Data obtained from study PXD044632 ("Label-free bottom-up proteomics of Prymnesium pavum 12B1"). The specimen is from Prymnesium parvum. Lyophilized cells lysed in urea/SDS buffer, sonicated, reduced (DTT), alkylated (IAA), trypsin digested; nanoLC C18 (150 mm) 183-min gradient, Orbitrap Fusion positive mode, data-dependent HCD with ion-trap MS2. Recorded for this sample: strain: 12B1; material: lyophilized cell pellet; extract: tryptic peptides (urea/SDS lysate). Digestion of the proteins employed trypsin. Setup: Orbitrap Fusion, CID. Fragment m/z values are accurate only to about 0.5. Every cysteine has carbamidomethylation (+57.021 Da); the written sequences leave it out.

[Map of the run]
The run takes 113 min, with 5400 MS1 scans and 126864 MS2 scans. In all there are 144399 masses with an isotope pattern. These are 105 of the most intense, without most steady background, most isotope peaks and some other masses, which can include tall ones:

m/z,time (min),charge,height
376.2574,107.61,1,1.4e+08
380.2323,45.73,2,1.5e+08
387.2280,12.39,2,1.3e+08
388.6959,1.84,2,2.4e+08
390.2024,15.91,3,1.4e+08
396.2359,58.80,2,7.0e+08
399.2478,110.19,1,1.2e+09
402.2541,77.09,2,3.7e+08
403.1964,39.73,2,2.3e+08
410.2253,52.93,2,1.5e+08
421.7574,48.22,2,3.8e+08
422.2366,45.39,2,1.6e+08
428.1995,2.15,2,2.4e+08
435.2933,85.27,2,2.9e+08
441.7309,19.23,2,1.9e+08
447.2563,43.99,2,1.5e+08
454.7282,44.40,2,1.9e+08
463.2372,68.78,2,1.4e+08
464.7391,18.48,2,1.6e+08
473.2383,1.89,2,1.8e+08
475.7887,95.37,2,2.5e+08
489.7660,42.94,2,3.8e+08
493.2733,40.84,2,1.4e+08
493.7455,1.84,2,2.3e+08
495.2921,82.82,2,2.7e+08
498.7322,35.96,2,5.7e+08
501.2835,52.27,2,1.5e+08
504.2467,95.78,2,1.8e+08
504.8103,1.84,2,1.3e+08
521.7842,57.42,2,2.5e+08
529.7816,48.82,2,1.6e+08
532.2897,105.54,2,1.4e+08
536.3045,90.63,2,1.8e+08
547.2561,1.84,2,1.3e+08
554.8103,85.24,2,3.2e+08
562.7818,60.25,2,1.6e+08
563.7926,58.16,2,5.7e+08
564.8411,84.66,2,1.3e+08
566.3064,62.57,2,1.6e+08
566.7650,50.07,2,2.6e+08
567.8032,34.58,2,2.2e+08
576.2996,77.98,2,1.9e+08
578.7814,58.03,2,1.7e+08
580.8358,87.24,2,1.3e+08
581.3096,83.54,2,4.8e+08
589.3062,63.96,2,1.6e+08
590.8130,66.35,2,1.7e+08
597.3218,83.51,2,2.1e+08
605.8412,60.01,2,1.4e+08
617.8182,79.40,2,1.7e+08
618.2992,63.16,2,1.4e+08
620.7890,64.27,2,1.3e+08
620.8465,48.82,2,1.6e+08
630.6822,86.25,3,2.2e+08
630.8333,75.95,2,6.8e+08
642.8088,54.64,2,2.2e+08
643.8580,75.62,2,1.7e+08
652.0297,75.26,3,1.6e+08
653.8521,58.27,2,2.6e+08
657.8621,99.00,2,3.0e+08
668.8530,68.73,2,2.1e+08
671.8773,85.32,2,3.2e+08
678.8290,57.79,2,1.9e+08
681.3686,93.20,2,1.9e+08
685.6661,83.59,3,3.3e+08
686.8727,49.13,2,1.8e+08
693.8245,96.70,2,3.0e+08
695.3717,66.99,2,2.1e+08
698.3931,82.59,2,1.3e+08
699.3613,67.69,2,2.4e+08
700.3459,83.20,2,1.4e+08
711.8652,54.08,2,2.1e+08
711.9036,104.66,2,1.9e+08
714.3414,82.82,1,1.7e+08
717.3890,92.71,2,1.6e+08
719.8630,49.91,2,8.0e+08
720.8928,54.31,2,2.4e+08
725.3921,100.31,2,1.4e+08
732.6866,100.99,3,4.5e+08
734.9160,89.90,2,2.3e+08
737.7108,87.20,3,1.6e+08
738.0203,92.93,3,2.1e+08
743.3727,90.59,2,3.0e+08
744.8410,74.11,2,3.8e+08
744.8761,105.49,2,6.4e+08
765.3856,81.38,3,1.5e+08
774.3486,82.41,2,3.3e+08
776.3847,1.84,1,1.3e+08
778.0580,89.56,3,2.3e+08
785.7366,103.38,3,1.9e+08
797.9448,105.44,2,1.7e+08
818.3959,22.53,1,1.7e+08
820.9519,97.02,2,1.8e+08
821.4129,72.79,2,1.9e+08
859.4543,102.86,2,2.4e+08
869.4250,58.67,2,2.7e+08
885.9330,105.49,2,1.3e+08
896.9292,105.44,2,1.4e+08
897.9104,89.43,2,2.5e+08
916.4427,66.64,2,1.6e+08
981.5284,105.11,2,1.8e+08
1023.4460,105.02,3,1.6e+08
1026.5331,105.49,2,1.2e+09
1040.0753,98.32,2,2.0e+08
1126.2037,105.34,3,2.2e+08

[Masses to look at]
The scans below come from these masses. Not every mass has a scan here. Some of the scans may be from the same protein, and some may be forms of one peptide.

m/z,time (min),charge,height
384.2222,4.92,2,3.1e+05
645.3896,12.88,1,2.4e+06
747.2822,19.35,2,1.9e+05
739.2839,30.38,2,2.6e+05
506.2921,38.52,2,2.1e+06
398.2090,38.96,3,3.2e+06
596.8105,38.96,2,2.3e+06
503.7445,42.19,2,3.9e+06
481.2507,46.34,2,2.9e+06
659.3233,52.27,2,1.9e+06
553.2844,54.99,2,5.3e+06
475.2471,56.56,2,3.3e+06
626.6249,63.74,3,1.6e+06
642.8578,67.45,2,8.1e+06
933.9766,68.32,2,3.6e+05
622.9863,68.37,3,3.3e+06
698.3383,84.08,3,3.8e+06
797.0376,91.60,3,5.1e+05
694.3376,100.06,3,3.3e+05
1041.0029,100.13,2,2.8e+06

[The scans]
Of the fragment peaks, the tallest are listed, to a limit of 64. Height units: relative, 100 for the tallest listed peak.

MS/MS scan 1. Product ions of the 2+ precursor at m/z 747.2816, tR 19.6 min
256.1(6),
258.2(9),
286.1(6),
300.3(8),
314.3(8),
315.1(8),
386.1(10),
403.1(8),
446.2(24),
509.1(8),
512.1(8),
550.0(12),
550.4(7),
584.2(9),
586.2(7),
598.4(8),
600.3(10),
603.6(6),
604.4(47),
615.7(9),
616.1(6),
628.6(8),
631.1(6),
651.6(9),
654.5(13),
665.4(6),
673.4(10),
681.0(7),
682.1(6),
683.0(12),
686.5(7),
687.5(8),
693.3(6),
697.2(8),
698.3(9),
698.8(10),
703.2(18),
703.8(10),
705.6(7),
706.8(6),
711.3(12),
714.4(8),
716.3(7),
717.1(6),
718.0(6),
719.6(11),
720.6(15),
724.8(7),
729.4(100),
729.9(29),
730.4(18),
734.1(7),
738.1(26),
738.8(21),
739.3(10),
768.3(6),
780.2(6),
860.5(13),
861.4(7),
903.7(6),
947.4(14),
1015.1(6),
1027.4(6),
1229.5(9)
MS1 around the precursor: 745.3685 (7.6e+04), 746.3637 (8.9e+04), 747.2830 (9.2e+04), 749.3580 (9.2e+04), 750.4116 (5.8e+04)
What each peak is: 403.1 b4 | 550.4 y5 | 654.5 y12++ | 697.2 y6 | 738.1 precursor-H2O++ | 860.5 y7 | 861.4 y7 13C | 947.4 y8
Proposed peptide: GETDGSSYM[Oxidation]NGGM[Oxidation]R
Certainty: probable
Competing matches: none

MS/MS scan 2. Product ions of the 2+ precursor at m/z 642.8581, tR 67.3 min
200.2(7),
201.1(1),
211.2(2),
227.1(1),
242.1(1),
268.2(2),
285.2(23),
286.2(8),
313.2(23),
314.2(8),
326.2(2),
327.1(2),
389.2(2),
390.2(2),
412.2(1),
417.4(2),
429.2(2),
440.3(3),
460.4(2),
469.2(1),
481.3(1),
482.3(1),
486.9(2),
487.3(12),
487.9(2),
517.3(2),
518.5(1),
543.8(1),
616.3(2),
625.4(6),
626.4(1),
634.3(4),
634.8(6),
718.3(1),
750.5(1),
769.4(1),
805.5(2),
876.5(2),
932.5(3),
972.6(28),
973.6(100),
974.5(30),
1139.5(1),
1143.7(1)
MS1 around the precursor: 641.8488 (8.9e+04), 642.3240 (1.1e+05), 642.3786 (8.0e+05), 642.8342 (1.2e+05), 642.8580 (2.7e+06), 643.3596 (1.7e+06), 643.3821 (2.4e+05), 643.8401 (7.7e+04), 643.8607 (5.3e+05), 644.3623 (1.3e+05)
What each peak is: 200.2 b3 | 285.2 a4 | 313.2 b4 | 460.4 y4 | 517.3 y5 | 616.3 y6 | 972.6 y10
Proposed peptide: AAGLPASTVGALEK
Certainty: confident
Competing matches: none

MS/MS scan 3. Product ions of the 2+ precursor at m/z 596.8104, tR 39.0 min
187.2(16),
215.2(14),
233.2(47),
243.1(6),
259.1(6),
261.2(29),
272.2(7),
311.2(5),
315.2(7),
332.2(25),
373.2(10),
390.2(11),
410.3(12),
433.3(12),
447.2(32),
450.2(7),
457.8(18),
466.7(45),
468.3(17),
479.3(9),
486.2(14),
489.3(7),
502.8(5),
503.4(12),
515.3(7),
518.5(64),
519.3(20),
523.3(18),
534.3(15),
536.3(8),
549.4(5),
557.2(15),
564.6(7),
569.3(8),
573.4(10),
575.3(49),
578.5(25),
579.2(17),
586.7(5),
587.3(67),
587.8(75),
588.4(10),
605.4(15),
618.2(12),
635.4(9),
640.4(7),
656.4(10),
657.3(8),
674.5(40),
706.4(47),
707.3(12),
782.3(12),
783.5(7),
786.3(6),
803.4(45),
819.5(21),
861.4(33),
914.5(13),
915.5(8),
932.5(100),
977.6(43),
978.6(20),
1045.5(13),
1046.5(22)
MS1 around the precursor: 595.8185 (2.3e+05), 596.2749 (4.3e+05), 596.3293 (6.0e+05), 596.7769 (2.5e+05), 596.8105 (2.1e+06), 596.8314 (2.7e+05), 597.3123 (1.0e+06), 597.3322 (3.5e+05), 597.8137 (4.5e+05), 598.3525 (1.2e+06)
What each peak is: 233.2 a2 | 243.1 b2-H2O | 261.2 b2 | 315.2 y3-NH3 | 332.2 y3 | 390.2 b3 | 447.2 y4 | 466.7 y8++ | 519.3 b4 | 523.3 y9++ | 575.3 y5 | 587.8 precursor-H2O++ | 618.2 b5 | 656.4 y6-H2O | 674.5 y6 | 803.4 y7 | 861.4 b7 | 914.5 y8-H2O | 915.5 y8-H2O 13C | 932.5 y8 | 1045.5 y9 | 1046.5 b9
Proposed peptide: FLEEVKDNAK
Certainty: confident
Competing matches: none

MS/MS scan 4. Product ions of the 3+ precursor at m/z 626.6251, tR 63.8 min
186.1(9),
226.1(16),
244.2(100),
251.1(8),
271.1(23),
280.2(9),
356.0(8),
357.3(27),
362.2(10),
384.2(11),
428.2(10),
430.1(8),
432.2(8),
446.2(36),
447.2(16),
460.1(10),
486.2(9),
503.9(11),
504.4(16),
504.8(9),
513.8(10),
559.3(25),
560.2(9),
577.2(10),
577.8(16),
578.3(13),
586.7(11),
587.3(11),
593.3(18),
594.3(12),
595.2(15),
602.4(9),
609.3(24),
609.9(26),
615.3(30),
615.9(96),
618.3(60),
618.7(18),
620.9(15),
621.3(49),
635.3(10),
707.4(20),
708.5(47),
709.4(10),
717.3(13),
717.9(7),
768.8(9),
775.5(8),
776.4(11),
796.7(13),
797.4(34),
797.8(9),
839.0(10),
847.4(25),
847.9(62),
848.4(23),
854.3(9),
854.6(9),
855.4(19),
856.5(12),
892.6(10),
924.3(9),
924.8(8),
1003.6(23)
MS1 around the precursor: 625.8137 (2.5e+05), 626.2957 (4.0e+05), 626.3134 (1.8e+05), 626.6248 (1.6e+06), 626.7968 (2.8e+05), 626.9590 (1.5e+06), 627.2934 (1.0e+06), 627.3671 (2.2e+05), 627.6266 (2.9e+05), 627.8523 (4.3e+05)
What each peak is: 186.1 b2 or y2-H2O | 446.2 y5 | 503.9 b10-H2O++ | 593.3 y6 | 620.9 precursor-H2O+++ | 707.4 y7 | 708.5 b7 | 709.4 b7 13C | 796.7 y15++ | 847.4 y16++ | 854.6 y8
Proposed peptide: GQTGQVHNAMFNFGANGK
Certainty: probable
Competing matches: none

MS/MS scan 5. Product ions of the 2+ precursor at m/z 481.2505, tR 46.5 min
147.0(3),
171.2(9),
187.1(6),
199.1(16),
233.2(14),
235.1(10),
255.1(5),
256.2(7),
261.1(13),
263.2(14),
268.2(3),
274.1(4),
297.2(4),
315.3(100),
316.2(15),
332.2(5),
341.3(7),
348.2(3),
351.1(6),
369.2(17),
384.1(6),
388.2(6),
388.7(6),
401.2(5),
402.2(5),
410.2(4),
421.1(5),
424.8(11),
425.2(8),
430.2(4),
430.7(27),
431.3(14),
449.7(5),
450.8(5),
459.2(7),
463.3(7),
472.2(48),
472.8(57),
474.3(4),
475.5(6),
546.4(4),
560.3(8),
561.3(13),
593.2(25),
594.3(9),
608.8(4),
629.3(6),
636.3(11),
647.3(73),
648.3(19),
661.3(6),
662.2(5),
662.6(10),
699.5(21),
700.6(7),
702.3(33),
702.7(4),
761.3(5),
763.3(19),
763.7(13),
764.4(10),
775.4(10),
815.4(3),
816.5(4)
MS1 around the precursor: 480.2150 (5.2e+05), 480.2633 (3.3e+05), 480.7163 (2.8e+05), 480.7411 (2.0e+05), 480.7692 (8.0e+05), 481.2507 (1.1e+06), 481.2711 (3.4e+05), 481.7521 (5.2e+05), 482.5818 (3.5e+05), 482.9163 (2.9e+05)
What each peak is: 147.0 y1 | 171.2 a2 | 199.1 b2 | 256.2 b3 | 315.3 y3 | 351.1 b4-H2O | 369.2 b4 | 430.2 y4 | 430.7 y8++ | 472.2 precursor-H2O++ | 593.2 y5 | 594.3 y5 13C | 629.3 b6-H2O | 647.3 b6 | 648.3 b6 13C | 763.3 y7 | 815.4 b8
Proposed peptide: TPGLYDPAK
Certainty: confident
Competing matches: none

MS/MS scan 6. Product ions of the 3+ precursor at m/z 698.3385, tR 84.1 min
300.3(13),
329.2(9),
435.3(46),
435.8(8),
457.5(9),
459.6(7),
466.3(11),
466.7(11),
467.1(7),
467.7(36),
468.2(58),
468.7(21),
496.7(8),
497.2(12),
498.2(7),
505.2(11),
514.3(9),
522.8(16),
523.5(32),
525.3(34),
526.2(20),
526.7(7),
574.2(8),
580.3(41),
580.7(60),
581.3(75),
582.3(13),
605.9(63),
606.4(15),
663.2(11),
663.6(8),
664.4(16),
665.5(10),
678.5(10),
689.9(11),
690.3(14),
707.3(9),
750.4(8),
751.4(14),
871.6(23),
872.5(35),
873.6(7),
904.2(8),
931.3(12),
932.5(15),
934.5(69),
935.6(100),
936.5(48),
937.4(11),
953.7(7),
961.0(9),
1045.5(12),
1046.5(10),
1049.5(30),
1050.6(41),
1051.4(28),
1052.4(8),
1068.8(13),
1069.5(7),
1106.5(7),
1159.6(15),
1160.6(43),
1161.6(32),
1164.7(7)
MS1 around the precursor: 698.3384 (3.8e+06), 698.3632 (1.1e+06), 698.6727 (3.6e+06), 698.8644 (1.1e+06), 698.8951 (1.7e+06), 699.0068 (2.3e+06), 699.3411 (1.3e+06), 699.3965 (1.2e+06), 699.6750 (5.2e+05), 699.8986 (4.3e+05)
What each peak is: 435.3 y3 | 457.5 b10-H2O++ | 466.3 b10++ | 467.7 y8++ | 522.8 b11++ | 525.3 y9++ | 580.7 b12++ | 663.2 y5 or b14-H2O++ | 750.4 y6 | 931.3 b10 | 934.5 y8 | 961.0 y18++ | 1049.5 y9 | 1159.6 b12
Proposed peptide: ATHTAGGYTALDPSSPMFIR
Certainty: probable
Competing matches: none

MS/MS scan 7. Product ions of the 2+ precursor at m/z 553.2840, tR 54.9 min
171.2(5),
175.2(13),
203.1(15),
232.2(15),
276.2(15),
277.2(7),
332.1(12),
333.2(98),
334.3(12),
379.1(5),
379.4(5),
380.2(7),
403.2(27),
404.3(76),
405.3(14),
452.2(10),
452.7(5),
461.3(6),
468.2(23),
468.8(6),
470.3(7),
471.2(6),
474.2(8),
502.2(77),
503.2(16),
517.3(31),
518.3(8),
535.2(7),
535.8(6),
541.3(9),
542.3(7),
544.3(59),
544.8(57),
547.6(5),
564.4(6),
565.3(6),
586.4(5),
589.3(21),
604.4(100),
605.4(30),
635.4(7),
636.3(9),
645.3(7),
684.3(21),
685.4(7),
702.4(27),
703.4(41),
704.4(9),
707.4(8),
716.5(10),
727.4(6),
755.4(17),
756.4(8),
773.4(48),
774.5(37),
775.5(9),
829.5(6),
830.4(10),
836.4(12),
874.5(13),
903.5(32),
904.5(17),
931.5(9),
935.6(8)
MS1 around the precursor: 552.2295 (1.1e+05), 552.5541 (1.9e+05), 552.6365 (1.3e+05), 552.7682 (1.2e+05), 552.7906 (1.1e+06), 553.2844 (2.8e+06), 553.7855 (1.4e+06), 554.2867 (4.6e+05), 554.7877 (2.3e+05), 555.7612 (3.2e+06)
What each peak is: 175.2 y1 or a2 | 203.1 b2 | 276.2 y2 | 332.1 b3 | 333.2 y3 | 403.2 b4 | 404.3 y4 | 405.3 y4 13C | 452.2 y9++ | 502.2 b5 | 503.2 b5 13C | 517.3 y5 | 518.3 y5 13C | 544.3 precursor-H2O++ | 586.4 y6-H2O | 589.3 b6 | 604.4 y6 | 605.4 y6 13C | 684.3 b7-H2O | 702.4 b7 | 703.4 y7 | 704.4 y7 13C | 755.4 b8-H2O | 756.4 b8-H2O 13C | 773.4 b8 | 774.5 y8 | 775.5 y8 13C | 830.4 b9 | 903.5 y9 | 904.5 y9 13C | 931.5 b10
Proposed peptide: AMEAVSLAGTR
Certainty: confident
Competing matches: none

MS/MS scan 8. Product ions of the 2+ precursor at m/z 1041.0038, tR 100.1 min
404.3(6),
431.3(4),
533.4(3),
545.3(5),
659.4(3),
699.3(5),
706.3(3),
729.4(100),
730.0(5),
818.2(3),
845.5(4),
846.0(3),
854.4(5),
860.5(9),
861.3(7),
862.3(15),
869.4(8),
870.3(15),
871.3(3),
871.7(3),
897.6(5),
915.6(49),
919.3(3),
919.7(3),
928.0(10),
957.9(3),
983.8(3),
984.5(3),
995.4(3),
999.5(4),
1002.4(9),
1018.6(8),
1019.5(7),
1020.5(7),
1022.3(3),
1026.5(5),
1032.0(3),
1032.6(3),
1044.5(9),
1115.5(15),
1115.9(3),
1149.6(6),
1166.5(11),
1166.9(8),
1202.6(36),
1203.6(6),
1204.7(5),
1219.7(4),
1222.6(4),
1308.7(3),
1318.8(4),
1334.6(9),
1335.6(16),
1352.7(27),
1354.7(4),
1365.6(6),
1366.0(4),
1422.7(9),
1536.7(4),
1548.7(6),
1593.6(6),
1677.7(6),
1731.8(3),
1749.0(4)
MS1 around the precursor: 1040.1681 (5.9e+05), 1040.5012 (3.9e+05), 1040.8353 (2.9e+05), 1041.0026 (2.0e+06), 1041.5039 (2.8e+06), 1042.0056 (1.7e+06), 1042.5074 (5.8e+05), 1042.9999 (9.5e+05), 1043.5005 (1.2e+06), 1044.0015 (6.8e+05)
What each peak is: 404.3 y4 | 533.4 y5 | 545.3 b5 | 659.4 b6 | 699.3 b7-NH3 | 729.4 y7 | 854.4 y16++ | 862.3 b8-NH3 | 897.6 y8-H2O | 915.6 y8 | 928.0 y17++ | 984.5 y18++ | 1020.5 b10-NH3 | 1026.5 y9-H2O | 1044.5 y9 | 1115.5 y10 | 1149.6 b11-NH3 | 1166.5 b11 | 1202.6 y11 | 1203.6 y11 13C | 1334.6 b12-H2O | 1335.6 b12-NH3 | 1352.7 b12 | 1365.6 y12 | 1422.7 y13 | 1536.7 y14 | 1548.7 b14 | 1677.7 b15 | 1731.8 b16-NH3 | 1749.0 b16
Proposed peptide: IIFNGNGYSAEWPVEAASR
Certainty: confident
Competing matches: none

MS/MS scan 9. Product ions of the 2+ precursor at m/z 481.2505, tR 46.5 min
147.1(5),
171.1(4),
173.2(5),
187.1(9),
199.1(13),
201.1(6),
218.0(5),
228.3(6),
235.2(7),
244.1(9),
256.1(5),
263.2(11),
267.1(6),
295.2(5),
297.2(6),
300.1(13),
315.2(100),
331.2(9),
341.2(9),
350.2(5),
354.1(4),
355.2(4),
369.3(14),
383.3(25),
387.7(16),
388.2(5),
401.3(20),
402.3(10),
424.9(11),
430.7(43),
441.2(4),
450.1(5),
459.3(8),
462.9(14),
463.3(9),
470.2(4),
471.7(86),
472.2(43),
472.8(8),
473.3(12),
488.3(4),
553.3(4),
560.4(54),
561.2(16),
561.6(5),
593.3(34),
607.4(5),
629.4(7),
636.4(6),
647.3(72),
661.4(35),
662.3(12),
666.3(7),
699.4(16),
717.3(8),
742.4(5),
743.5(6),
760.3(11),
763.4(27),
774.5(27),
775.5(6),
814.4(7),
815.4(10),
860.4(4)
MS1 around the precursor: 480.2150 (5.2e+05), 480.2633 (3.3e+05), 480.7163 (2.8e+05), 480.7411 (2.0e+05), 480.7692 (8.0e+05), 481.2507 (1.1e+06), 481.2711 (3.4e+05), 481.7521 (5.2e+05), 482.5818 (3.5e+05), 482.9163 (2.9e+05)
The same precursor as scan 5 and at about the same time. Recurring here: that scan's b4, b6, b8, y1, y3, y5, y7 and y8++.
What each peak is: 147.1 y1 | 171.1 a2 | 199.1 b2 | 201.1 y2-NH3 | 228.3 a3 | 256.1 b3 | 315.2 y3 | 341.2 a4 | 369.3 b4 | 430.7 y8++ | 472.2 precursor-H2O++ | 593.3 y5 | 629.4 b6-H2O | 647.3 b6 | 763.4 y7 | 815.4 b8 | 860.4 y8
Proposed peptide: TPGLYDPAK
Certainty: confident
Competing matches: none

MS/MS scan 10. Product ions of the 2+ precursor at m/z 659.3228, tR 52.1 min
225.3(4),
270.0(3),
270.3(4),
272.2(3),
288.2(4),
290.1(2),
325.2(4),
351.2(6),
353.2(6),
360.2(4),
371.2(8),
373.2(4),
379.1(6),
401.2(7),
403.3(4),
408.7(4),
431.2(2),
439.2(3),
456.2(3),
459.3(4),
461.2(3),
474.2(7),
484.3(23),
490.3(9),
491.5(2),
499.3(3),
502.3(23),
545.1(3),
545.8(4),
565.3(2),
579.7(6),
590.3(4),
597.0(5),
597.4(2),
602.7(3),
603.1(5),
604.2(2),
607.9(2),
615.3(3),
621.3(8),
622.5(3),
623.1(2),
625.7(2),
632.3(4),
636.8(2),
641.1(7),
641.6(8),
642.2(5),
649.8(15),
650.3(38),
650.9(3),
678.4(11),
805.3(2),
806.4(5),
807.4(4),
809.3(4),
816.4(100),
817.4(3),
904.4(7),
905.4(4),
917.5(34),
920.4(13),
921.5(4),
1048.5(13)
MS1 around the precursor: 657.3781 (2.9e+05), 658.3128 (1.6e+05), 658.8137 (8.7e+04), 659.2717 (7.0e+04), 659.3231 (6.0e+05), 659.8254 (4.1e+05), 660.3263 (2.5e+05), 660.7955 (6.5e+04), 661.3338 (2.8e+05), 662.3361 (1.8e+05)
What each peak is: 270.3 b3 | 360.2 y3 | 373.2 a4 | 401.2 b4 | 459.3 y8++ | 461.2 y4 | 484.3 b5-H2O | 502.3 b5 | 590.3 y5 | 650.3 precursor-H2O++ | 816.4 y7 | 817.4 y7 13C | 917.5 y8 | 1048.5 y9
Proposed peptide: LGVMTPEETNAR
Certainty: confident
Competing matches: none

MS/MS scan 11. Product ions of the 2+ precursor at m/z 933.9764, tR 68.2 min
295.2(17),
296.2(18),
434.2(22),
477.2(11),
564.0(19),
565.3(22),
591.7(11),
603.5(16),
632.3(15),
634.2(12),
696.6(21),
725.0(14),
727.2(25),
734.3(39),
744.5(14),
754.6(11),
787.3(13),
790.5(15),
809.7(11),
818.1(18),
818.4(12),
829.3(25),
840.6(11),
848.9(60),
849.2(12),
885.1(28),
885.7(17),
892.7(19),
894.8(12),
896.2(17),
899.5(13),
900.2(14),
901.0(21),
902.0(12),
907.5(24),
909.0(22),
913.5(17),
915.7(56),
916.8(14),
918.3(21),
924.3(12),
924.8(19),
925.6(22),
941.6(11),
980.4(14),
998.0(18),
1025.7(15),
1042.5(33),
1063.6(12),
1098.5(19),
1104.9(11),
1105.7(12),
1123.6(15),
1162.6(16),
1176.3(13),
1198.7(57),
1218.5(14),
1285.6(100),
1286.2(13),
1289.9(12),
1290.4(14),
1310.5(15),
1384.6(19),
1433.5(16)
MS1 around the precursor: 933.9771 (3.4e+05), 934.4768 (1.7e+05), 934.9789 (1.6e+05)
What each peak is: 434.2 y4 | 565.3 b6-NH3 | 848.9 y17++ | 913.5 y9 | 1042.5 y10 | 1123.6 y11-H2O | 1198.7 y12 | 1285.6 y13 | 1384.6 y14
Proposed peptide: GLPNTVSGVEAAHSLSAEK
Certainty: confident
Competing matches: none

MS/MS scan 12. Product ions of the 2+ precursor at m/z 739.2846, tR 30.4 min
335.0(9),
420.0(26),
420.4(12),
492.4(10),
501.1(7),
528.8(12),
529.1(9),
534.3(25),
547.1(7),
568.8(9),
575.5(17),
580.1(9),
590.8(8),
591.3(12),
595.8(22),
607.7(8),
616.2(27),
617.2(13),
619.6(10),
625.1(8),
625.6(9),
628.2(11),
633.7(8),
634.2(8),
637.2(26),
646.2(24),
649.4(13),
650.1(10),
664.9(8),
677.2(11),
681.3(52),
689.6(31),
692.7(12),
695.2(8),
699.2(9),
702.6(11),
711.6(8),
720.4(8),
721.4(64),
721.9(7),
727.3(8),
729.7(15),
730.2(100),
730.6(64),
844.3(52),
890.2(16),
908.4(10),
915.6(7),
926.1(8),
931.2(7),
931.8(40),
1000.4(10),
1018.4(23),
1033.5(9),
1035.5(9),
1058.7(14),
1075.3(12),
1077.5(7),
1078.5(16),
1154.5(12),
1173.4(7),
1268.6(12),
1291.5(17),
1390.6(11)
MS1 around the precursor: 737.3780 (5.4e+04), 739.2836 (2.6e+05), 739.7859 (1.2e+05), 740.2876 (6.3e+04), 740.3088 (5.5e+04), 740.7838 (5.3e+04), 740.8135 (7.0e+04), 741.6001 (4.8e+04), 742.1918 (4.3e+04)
Relative to scan 1, this peptide measures about 15.99 Da lighter. Moved by the same mass: scan 1's y5 to 534.3, y6 to 681.3, y7 to 844.3, y8 to 931.8.
What each peak is: 420.0 y4 | 529.1 b6-H2O | 534.3 y5 | 547.1 b6 | 595.8 y11++ | 616.2 b7-H2O | 617.2 b7-H2O 13C | 634.2 b7 | 681.3 y6 | 730.2 precursor-H2O++ | 844.3 y7 | 931.8 y8 | 1000.4 y9-H2O | 1018.4 y9 | 1075.3 y10 | 1154.5 b12-H2O | 1173.4 y11-NH3 | 1291.5 y12
Proposed peptide: GETDGSSYM[Oxidation]NGGMR
Certainty: confident
Competing matches: none

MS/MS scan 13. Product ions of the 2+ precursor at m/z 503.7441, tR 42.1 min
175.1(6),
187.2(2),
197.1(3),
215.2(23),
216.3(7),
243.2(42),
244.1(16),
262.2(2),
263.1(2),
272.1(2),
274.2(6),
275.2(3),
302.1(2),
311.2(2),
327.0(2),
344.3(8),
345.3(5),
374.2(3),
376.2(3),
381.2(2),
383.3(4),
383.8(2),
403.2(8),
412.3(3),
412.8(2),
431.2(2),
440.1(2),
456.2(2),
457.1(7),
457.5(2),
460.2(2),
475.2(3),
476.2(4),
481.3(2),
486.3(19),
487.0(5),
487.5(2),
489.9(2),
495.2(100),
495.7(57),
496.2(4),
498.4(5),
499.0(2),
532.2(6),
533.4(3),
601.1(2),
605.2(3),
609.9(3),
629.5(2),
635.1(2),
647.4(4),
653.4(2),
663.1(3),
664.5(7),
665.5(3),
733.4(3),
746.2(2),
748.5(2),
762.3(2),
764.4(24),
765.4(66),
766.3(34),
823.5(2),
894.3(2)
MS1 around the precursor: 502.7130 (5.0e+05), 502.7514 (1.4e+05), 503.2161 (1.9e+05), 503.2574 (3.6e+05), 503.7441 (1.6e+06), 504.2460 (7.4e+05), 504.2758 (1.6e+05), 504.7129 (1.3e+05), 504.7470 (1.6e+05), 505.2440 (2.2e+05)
What each peak is: 175.1 y1 | 215.2 a2 | 243.2 b2 | 274.2 y2 | 344.3 b3 | 403.2 y3 | 457.1 b4-H2O | 475.2 b4 | 495.2 precursor-H2O++ | 532.2 y4 | 733.4 b6 | 764.4 y6
Proposed peptide: LETMEEVR
Certainty: confident
Competing matches: none

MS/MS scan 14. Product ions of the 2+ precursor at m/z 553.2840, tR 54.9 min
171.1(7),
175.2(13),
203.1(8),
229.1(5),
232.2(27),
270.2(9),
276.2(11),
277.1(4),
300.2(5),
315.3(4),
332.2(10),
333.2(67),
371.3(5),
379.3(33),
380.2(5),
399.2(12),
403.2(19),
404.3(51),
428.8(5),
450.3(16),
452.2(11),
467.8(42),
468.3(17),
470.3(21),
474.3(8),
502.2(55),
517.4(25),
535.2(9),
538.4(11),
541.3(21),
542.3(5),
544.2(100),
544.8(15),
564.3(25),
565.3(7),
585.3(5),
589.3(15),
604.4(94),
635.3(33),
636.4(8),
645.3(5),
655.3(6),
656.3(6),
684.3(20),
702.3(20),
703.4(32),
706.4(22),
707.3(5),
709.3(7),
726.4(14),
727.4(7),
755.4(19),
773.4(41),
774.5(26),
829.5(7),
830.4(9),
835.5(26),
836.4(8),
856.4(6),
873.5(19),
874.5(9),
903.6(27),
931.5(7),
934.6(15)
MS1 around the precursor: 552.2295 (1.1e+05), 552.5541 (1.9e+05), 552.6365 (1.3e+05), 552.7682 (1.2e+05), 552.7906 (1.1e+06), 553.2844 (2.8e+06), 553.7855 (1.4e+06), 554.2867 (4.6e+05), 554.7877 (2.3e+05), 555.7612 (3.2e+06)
Same precursor as scan 7 and at about the same time. The peaks in common include that scan's y3, y4, y5, y6, y7, y8, y9 and y9++.
What each peak is: 175.2 y1 or a2 | 203.1 b2 | 276.2 y2 | 315.3 y3-H2O | 332.2 b3 | 333.2 y3 | 403.2 b4 | 404.3 y4 | 452.2 y9++ | 474.3 a5 | 502.2 b5 | 517.4 y5 | 544.2 precursor-H2O++ | 589.3 b6 | 604.4 y6 | 684.3 b7-H2O | 702.3 b7 | 703.4 y7 | 755.4 b8-H2O | 773.4 b8 | 774.5 y8 | 830.4 b9 | 903.6 y9 | 931.5 b10
Proposed peptide: AMEAVSLAGTR
Certainty: confident
Competing matches: none

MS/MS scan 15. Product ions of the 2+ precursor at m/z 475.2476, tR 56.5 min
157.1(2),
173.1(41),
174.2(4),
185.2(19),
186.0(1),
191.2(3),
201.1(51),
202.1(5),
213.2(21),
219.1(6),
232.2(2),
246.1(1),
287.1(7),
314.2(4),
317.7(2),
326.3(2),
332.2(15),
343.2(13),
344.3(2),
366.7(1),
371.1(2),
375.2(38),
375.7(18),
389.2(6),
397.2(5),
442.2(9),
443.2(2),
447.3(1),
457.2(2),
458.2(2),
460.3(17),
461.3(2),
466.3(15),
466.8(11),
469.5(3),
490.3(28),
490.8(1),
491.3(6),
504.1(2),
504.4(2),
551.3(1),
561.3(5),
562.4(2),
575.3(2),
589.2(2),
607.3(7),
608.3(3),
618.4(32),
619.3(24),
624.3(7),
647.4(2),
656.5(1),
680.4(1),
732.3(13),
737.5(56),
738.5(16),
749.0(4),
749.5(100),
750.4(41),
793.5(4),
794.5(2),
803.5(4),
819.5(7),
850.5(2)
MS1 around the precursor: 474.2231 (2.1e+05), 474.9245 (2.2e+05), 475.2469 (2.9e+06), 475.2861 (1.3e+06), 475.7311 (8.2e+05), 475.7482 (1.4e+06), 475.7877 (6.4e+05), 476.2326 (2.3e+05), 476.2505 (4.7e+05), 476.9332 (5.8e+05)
What each peak is: 173.1 a2 | 201.1 b2 | 246.1 y2 | 314.2 b3-H2O | 326.3 y3-NH3 | 332.2 b3 | 343.2 y3 | 375.2 y7++ | 389.2 b4 | 442.2 b5-H2O | 443.2 b5-H2O 13C | 460.3 b5 | 461.3 b5 13C | 466.3 precursor-H2O++ | 490.3 y4 | 561.3 y5 | 562.4 y5 13C | 589.2 b6-H2O | 607.3 b6 | 608.3 b6 13C | 618.4 y6 | 732.3 y7-NH3 | 749.5 y7 | 750.4 y7 13C
Proposed peptide: TVMGAFPAR
Certainty: confident
Competing matches: none

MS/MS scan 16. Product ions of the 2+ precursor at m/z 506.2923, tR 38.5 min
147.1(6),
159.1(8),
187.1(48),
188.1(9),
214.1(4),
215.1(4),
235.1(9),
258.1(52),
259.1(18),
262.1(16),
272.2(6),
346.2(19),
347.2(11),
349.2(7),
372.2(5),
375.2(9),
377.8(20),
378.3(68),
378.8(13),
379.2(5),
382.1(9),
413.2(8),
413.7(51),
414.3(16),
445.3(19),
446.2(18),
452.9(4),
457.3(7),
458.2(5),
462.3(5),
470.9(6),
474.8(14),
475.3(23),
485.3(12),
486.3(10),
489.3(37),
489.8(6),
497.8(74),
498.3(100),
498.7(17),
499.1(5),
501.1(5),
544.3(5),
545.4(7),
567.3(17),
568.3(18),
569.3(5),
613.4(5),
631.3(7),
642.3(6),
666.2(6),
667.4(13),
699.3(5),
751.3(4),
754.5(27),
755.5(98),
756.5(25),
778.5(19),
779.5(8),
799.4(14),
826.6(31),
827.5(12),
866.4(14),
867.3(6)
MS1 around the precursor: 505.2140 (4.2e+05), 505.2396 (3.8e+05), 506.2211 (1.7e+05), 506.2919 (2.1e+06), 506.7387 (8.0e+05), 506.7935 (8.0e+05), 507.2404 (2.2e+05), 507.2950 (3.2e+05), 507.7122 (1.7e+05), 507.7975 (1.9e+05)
What each peak is: 147.1 y1 | 159.1 a2 | 187.1 b2 | 258.1 b3 | 346.2 y3 | 377.8 y7++ | 413.7 y8++ | 445.3 y4 | 498.3 precursor-NH3++ | 544.3 y5 | 567.3 b6 | 754.5 y7
Proposed peptide: GEAPLVVAQK
Certainty: confident
Competing matches: none

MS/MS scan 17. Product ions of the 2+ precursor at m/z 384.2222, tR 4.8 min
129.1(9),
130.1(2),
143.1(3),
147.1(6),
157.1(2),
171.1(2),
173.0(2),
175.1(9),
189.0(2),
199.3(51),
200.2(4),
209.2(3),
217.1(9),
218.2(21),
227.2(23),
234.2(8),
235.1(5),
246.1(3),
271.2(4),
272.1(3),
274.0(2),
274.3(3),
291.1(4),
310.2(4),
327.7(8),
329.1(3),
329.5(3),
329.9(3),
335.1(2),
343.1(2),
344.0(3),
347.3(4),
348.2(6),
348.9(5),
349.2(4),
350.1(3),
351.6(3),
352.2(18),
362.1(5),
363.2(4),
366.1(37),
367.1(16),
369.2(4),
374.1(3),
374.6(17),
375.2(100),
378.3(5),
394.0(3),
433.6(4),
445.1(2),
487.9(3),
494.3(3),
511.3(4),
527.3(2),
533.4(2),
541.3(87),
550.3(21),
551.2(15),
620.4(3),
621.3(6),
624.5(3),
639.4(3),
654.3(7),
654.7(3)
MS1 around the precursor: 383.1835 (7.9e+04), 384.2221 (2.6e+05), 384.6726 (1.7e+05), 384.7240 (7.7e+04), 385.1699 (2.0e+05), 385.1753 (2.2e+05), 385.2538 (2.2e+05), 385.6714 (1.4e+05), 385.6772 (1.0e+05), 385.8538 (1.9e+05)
What each peak is: 129.1 y1-H2O | 147.1 y1 | 199.3 a2 | 209.2 b2-H2O | 218.2 y2 | 227.2 b2 | 347.3 y3 | 375.2 precursor-H2O++ | 541.3 y5 | 550.3 b5 | 621.3 b6 | 654.3 y6
Proposed peptide: LLGHEAK
Certainty: probable
Competing matches: none

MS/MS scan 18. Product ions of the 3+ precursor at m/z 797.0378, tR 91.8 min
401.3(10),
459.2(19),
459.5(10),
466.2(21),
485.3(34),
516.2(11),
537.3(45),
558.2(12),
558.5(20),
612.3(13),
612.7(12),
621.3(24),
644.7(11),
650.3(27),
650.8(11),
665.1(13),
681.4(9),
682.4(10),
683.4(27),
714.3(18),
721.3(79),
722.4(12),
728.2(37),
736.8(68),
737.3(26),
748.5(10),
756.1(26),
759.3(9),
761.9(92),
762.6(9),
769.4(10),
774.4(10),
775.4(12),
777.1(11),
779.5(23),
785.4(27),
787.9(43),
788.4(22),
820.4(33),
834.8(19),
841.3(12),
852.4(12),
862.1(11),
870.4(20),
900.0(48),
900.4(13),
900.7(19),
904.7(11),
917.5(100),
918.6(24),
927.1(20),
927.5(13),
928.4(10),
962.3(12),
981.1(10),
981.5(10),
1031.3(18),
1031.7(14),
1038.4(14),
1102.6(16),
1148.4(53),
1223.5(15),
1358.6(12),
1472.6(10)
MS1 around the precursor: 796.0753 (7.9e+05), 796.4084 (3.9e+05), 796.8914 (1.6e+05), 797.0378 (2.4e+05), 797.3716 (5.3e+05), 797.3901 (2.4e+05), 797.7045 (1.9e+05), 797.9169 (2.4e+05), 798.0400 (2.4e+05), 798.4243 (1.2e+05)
What each peak is: 459.2 y8++ | 466.2 y3 | 516.2 y9++ | 537.3 y4 | 621.3 y11++ | 650.3 y5 | 721.3 y6 | 722.4 y6 13C | 736.8 b13++ | 785.4 b14++ | 820.4 y7 | 834.8 b15++ | 870.4 b16++ | 900.4 y8-NH3 | 917.5 y8 | 918.6 y8 13C | 927.1 b17++ | 962.3 b18++ | 981.5 y17++ | 1102.6 y19++ | 1148.4 b10 | 1358.6 b12 | 1472.6 b13
Proposed peptide: GQELSDHYM[Oxidation]APLNPVALACMR
Certainty: confident
Competing matches: none

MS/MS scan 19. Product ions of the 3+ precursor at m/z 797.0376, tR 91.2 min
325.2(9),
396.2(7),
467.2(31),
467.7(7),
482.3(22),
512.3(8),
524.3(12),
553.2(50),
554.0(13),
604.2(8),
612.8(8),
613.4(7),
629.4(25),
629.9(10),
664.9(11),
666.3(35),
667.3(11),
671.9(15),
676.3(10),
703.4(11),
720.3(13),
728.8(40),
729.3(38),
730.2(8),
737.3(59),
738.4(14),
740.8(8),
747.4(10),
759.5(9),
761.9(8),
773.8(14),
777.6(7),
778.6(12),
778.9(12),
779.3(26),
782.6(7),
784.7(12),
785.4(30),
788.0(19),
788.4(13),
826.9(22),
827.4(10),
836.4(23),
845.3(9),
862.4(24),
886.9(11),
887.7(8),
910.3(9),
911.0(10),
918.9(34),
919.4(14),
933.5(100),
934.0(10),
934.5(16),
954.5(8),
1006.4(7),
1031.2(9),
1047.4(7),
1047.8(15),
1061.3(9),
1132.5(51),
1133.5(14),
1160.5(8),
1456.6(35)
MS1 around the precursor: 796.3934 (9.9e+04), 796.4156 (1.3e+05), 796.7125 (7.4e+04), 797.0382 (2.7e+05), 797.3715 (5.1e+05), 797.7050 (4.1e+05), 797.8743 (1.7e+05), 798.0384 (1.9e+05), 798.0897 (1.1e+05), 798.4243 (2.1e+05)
What each peak is: 467.2 y8++ | 482.3 y3 | 524.3 y9++ | 553.2 y4 | 613.4 b6-NH3 | 629.4 y11++ | 664.9 y12++ | 666.3 y5 | 667.3 y5 13C | 671.9 b12++ | 728.8 b13++ | 737.3 y6 | 738.4 y6 13C | 777.6 b14++ | 826.9 b15++ | 836.4 y7 | 862.4 b16++ | 918.9 b17++ | 933.5 y8 | 954.5 b18++ | 1047.4 y9 | 1132.5 b10 | 1133.5 b10 13C | 1160.5 y10 | 1456.6 b13
Proposed peptide: GQELSDHYMAPLNPVALACM[Oxidation]R
Certainty: confident
Competing matches: none

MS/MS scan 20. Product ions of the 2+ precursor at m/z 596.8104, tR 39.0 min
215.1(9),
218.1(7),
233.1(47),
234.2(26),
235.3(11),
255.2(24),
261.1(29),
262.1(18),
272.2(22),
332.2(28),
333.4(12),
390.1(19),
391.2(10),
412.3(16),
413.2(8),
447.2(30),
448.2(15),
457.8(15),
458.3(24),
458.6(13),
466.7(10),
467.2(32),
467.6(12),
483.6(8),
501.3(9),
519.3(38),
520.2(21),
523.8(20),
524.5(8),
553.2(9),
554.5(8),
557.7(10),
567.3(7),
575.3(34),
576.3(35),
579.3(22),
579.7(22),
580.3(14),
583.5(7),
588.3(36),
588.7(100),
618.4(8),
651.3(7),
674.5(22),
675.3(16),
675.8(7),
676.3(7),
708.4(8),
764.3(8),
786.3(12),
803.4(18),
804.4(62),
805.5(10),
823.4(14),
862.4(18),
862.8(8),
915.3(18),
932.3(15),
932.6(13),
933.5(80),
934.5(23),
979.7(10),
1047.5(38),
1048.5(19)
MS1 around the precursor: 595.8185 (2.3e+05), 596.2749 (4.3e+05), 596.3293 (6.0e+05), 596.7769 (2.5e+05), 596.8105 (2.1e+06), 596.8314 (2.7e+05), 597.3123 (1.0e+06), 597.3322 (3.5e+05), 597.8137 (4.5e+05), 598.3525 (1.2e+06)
Same precursor as scan 3 and at about the same time. The peaks in common include scan 3's b4, b5, y3, y4, y5, y6, y7 and y8++.
What each peak is: 218.1 y2 | 233.1 a2 | 261.1 b2 | 332.2 y3 | 390.1 b3 | 447.2 y4 | 467.2 y8++ | 501.3 b4-H2O | 519.3 b4 | 523.8 b9++ or y9++ | 575.3 y5 | 588.7 precursor-NH3++ | 618.4 b5 | 674.5 y6 | 803.4 y7
Proposed peptide: FLEEVKDNAK
Certainty: confident
Competing matches: none

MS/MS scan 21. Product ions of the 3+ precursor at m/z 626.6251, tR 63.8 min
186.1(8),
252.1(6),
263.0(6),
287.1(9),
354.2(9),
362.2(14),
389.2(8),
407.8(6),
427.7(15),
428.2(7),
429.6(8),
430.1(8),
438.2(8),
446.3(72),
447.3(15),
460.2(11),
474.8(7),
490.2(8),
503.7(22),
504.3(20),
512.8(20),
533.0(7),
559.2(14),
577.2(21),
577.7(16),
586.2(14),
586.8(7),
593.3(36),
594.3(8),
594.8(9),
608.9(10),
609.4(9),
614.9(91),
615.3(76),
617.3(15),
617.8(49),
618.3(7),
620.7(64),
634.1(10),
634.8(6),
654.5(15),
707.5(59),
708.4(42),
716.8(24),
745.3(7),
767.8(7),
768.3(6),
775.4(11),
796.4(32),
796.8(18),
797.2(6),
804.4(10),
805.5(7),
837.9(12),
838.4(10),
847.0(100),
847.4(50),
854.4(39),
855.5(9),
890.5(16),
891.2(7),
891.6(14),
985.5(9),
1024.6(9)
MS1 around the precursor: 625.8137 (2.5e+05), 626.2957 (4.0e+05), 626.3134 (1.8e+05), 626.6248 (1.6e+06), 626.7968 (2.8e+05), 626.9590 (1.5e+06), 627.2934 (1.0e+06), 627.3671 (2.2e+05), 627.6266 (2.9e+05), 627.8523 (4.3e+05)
Same precursor as scan 4 and at about the same time. The peaks in common include scan 4's y5, y6, y7, y8, y15++ and y16++.
What each peak is: 186.1 b2 | 287.1 b3 | 354.2 y7++ | 389.2 y4 | 427.7 y8++ | 438.2 b9-H2O++ | 446.3 y5 | 503.7 b10-H2O++ | 512.8 b10++ | 586.2 b11++ or y11++ | 593.3 y6 | 594.3 y6 13C | 620.7 precursor-H2O+++ | 654.5 y12++ | 707.5 y7 | 716.8 b13++ | 745.3 b14++ | 767.8 y14++ | 796.4 y15++ | 804.4 b8-H2O | 805.5 b8-H2O 13C | 837.9 b16++ or y16-H2O++ | 847.0 y16++ | 854.4 y8 | 855.5 y8 13C | 985.5 y9 | 1024.6 b10
Proposed peptide: GQTGQVHNAMFNFGANGK
Certainty: confident
Competing matches: none

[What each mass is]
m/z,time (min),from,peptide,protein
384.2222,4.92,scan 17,LLGHEAK,GS catalytic domain-containing protein (A0AB34IBY2)
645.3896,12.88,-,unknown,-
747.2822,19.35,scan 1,GETDGSSYM[Oxidation]NGGM[Oxidation]R,GS catalytic domain-containing protein (A0AB34IBY2)
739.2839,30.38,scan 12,GETDGSSYM[Oxidation]NGGMR,GS catalytic domain-containing protein (A0AB34IBY2)
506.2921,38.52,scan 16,GEAPLVVAQK,GS catalytic domain-containing protein (A0AB34IBY2)
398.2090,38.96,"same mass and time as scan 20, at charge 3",FLEEVKDNAK,GS catalytic domain-containing protein (A0AB34IBY2)
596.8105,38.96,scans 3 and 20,FLEEVKDNAK,GS catalytic domain-containing protein (A0AB34IBY2)
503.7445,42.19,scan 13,LETMEEVR,GS catalytic domain-containing protein (A0AB34IBY2)
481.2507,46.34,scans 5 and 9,TPGLYDPAK,GS catalytic domain-containing protein (A0AB34IBY2)
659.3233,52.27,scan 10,LGVMTPEETNAR,GS catalytic domain-containing protein (A0AB34IBY2)
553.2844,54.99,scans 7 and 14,AMEAVSLAGTR,GS catalytic domain-containing protein (A0AB34IBY2)
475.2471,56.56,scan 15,TVMGAFPAR,GS catalytic domain-containing protein (A0AB34IBY2)
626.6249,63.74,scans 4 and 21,GQTGQVHNAMFNFGANGK,GS catalytic domain-containing protein (A0AB34IBY2)
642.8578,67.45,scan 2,AAGLPASTVGALEK,GS catalytic domain-containing protein (A0AB34IBY2)
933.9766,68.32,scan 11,GLPNTVSGVEAAHSLSAEK,GS catalytic domain-containing protein (A0AB34IBY2)
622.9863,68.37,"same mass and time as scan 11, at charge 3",GLPNTVSGVEAAHSLSAEK,GS catalytic domain-containing protein (A0AB34IBY2)
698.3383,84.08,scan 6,ATHTAGGYTALDPSSPMFIR,GS catalytic domain-containing protein (A0AB34IBY2)
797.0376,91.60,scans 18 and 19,GQELSDHYMAPLNPVALACM[Oxidation]R,GS catalytic domain-containing protein (A0AB34IBY2)
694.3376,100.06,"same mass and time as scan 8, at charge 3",IIFNGNGYSAEWPVEAASR,GS catalytic domain-containing protein (A0AB34IBY2)
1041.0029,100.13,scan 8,IIFNGNGYSAEWPVEAASR,GS catalytic domain-containing protein (A0AB34IBY2)

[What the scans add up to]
- Scans 1, 2, 3, 4, 5, 6, 7, 8, 9, 10, 11, 12, 13, 14, 15, 16, 17, 18, 19, 20 and 21: 15 peptides of GS catalytic domain-containing protein (AB1Y20_016737, A0AB34IBY2). These scans cover residues 134-151, 164-197, 224-234, 238-244, 276-305, 461-479, 548-557, 565-602, 610-621, 654-667 and 697-704 of its 743 residues.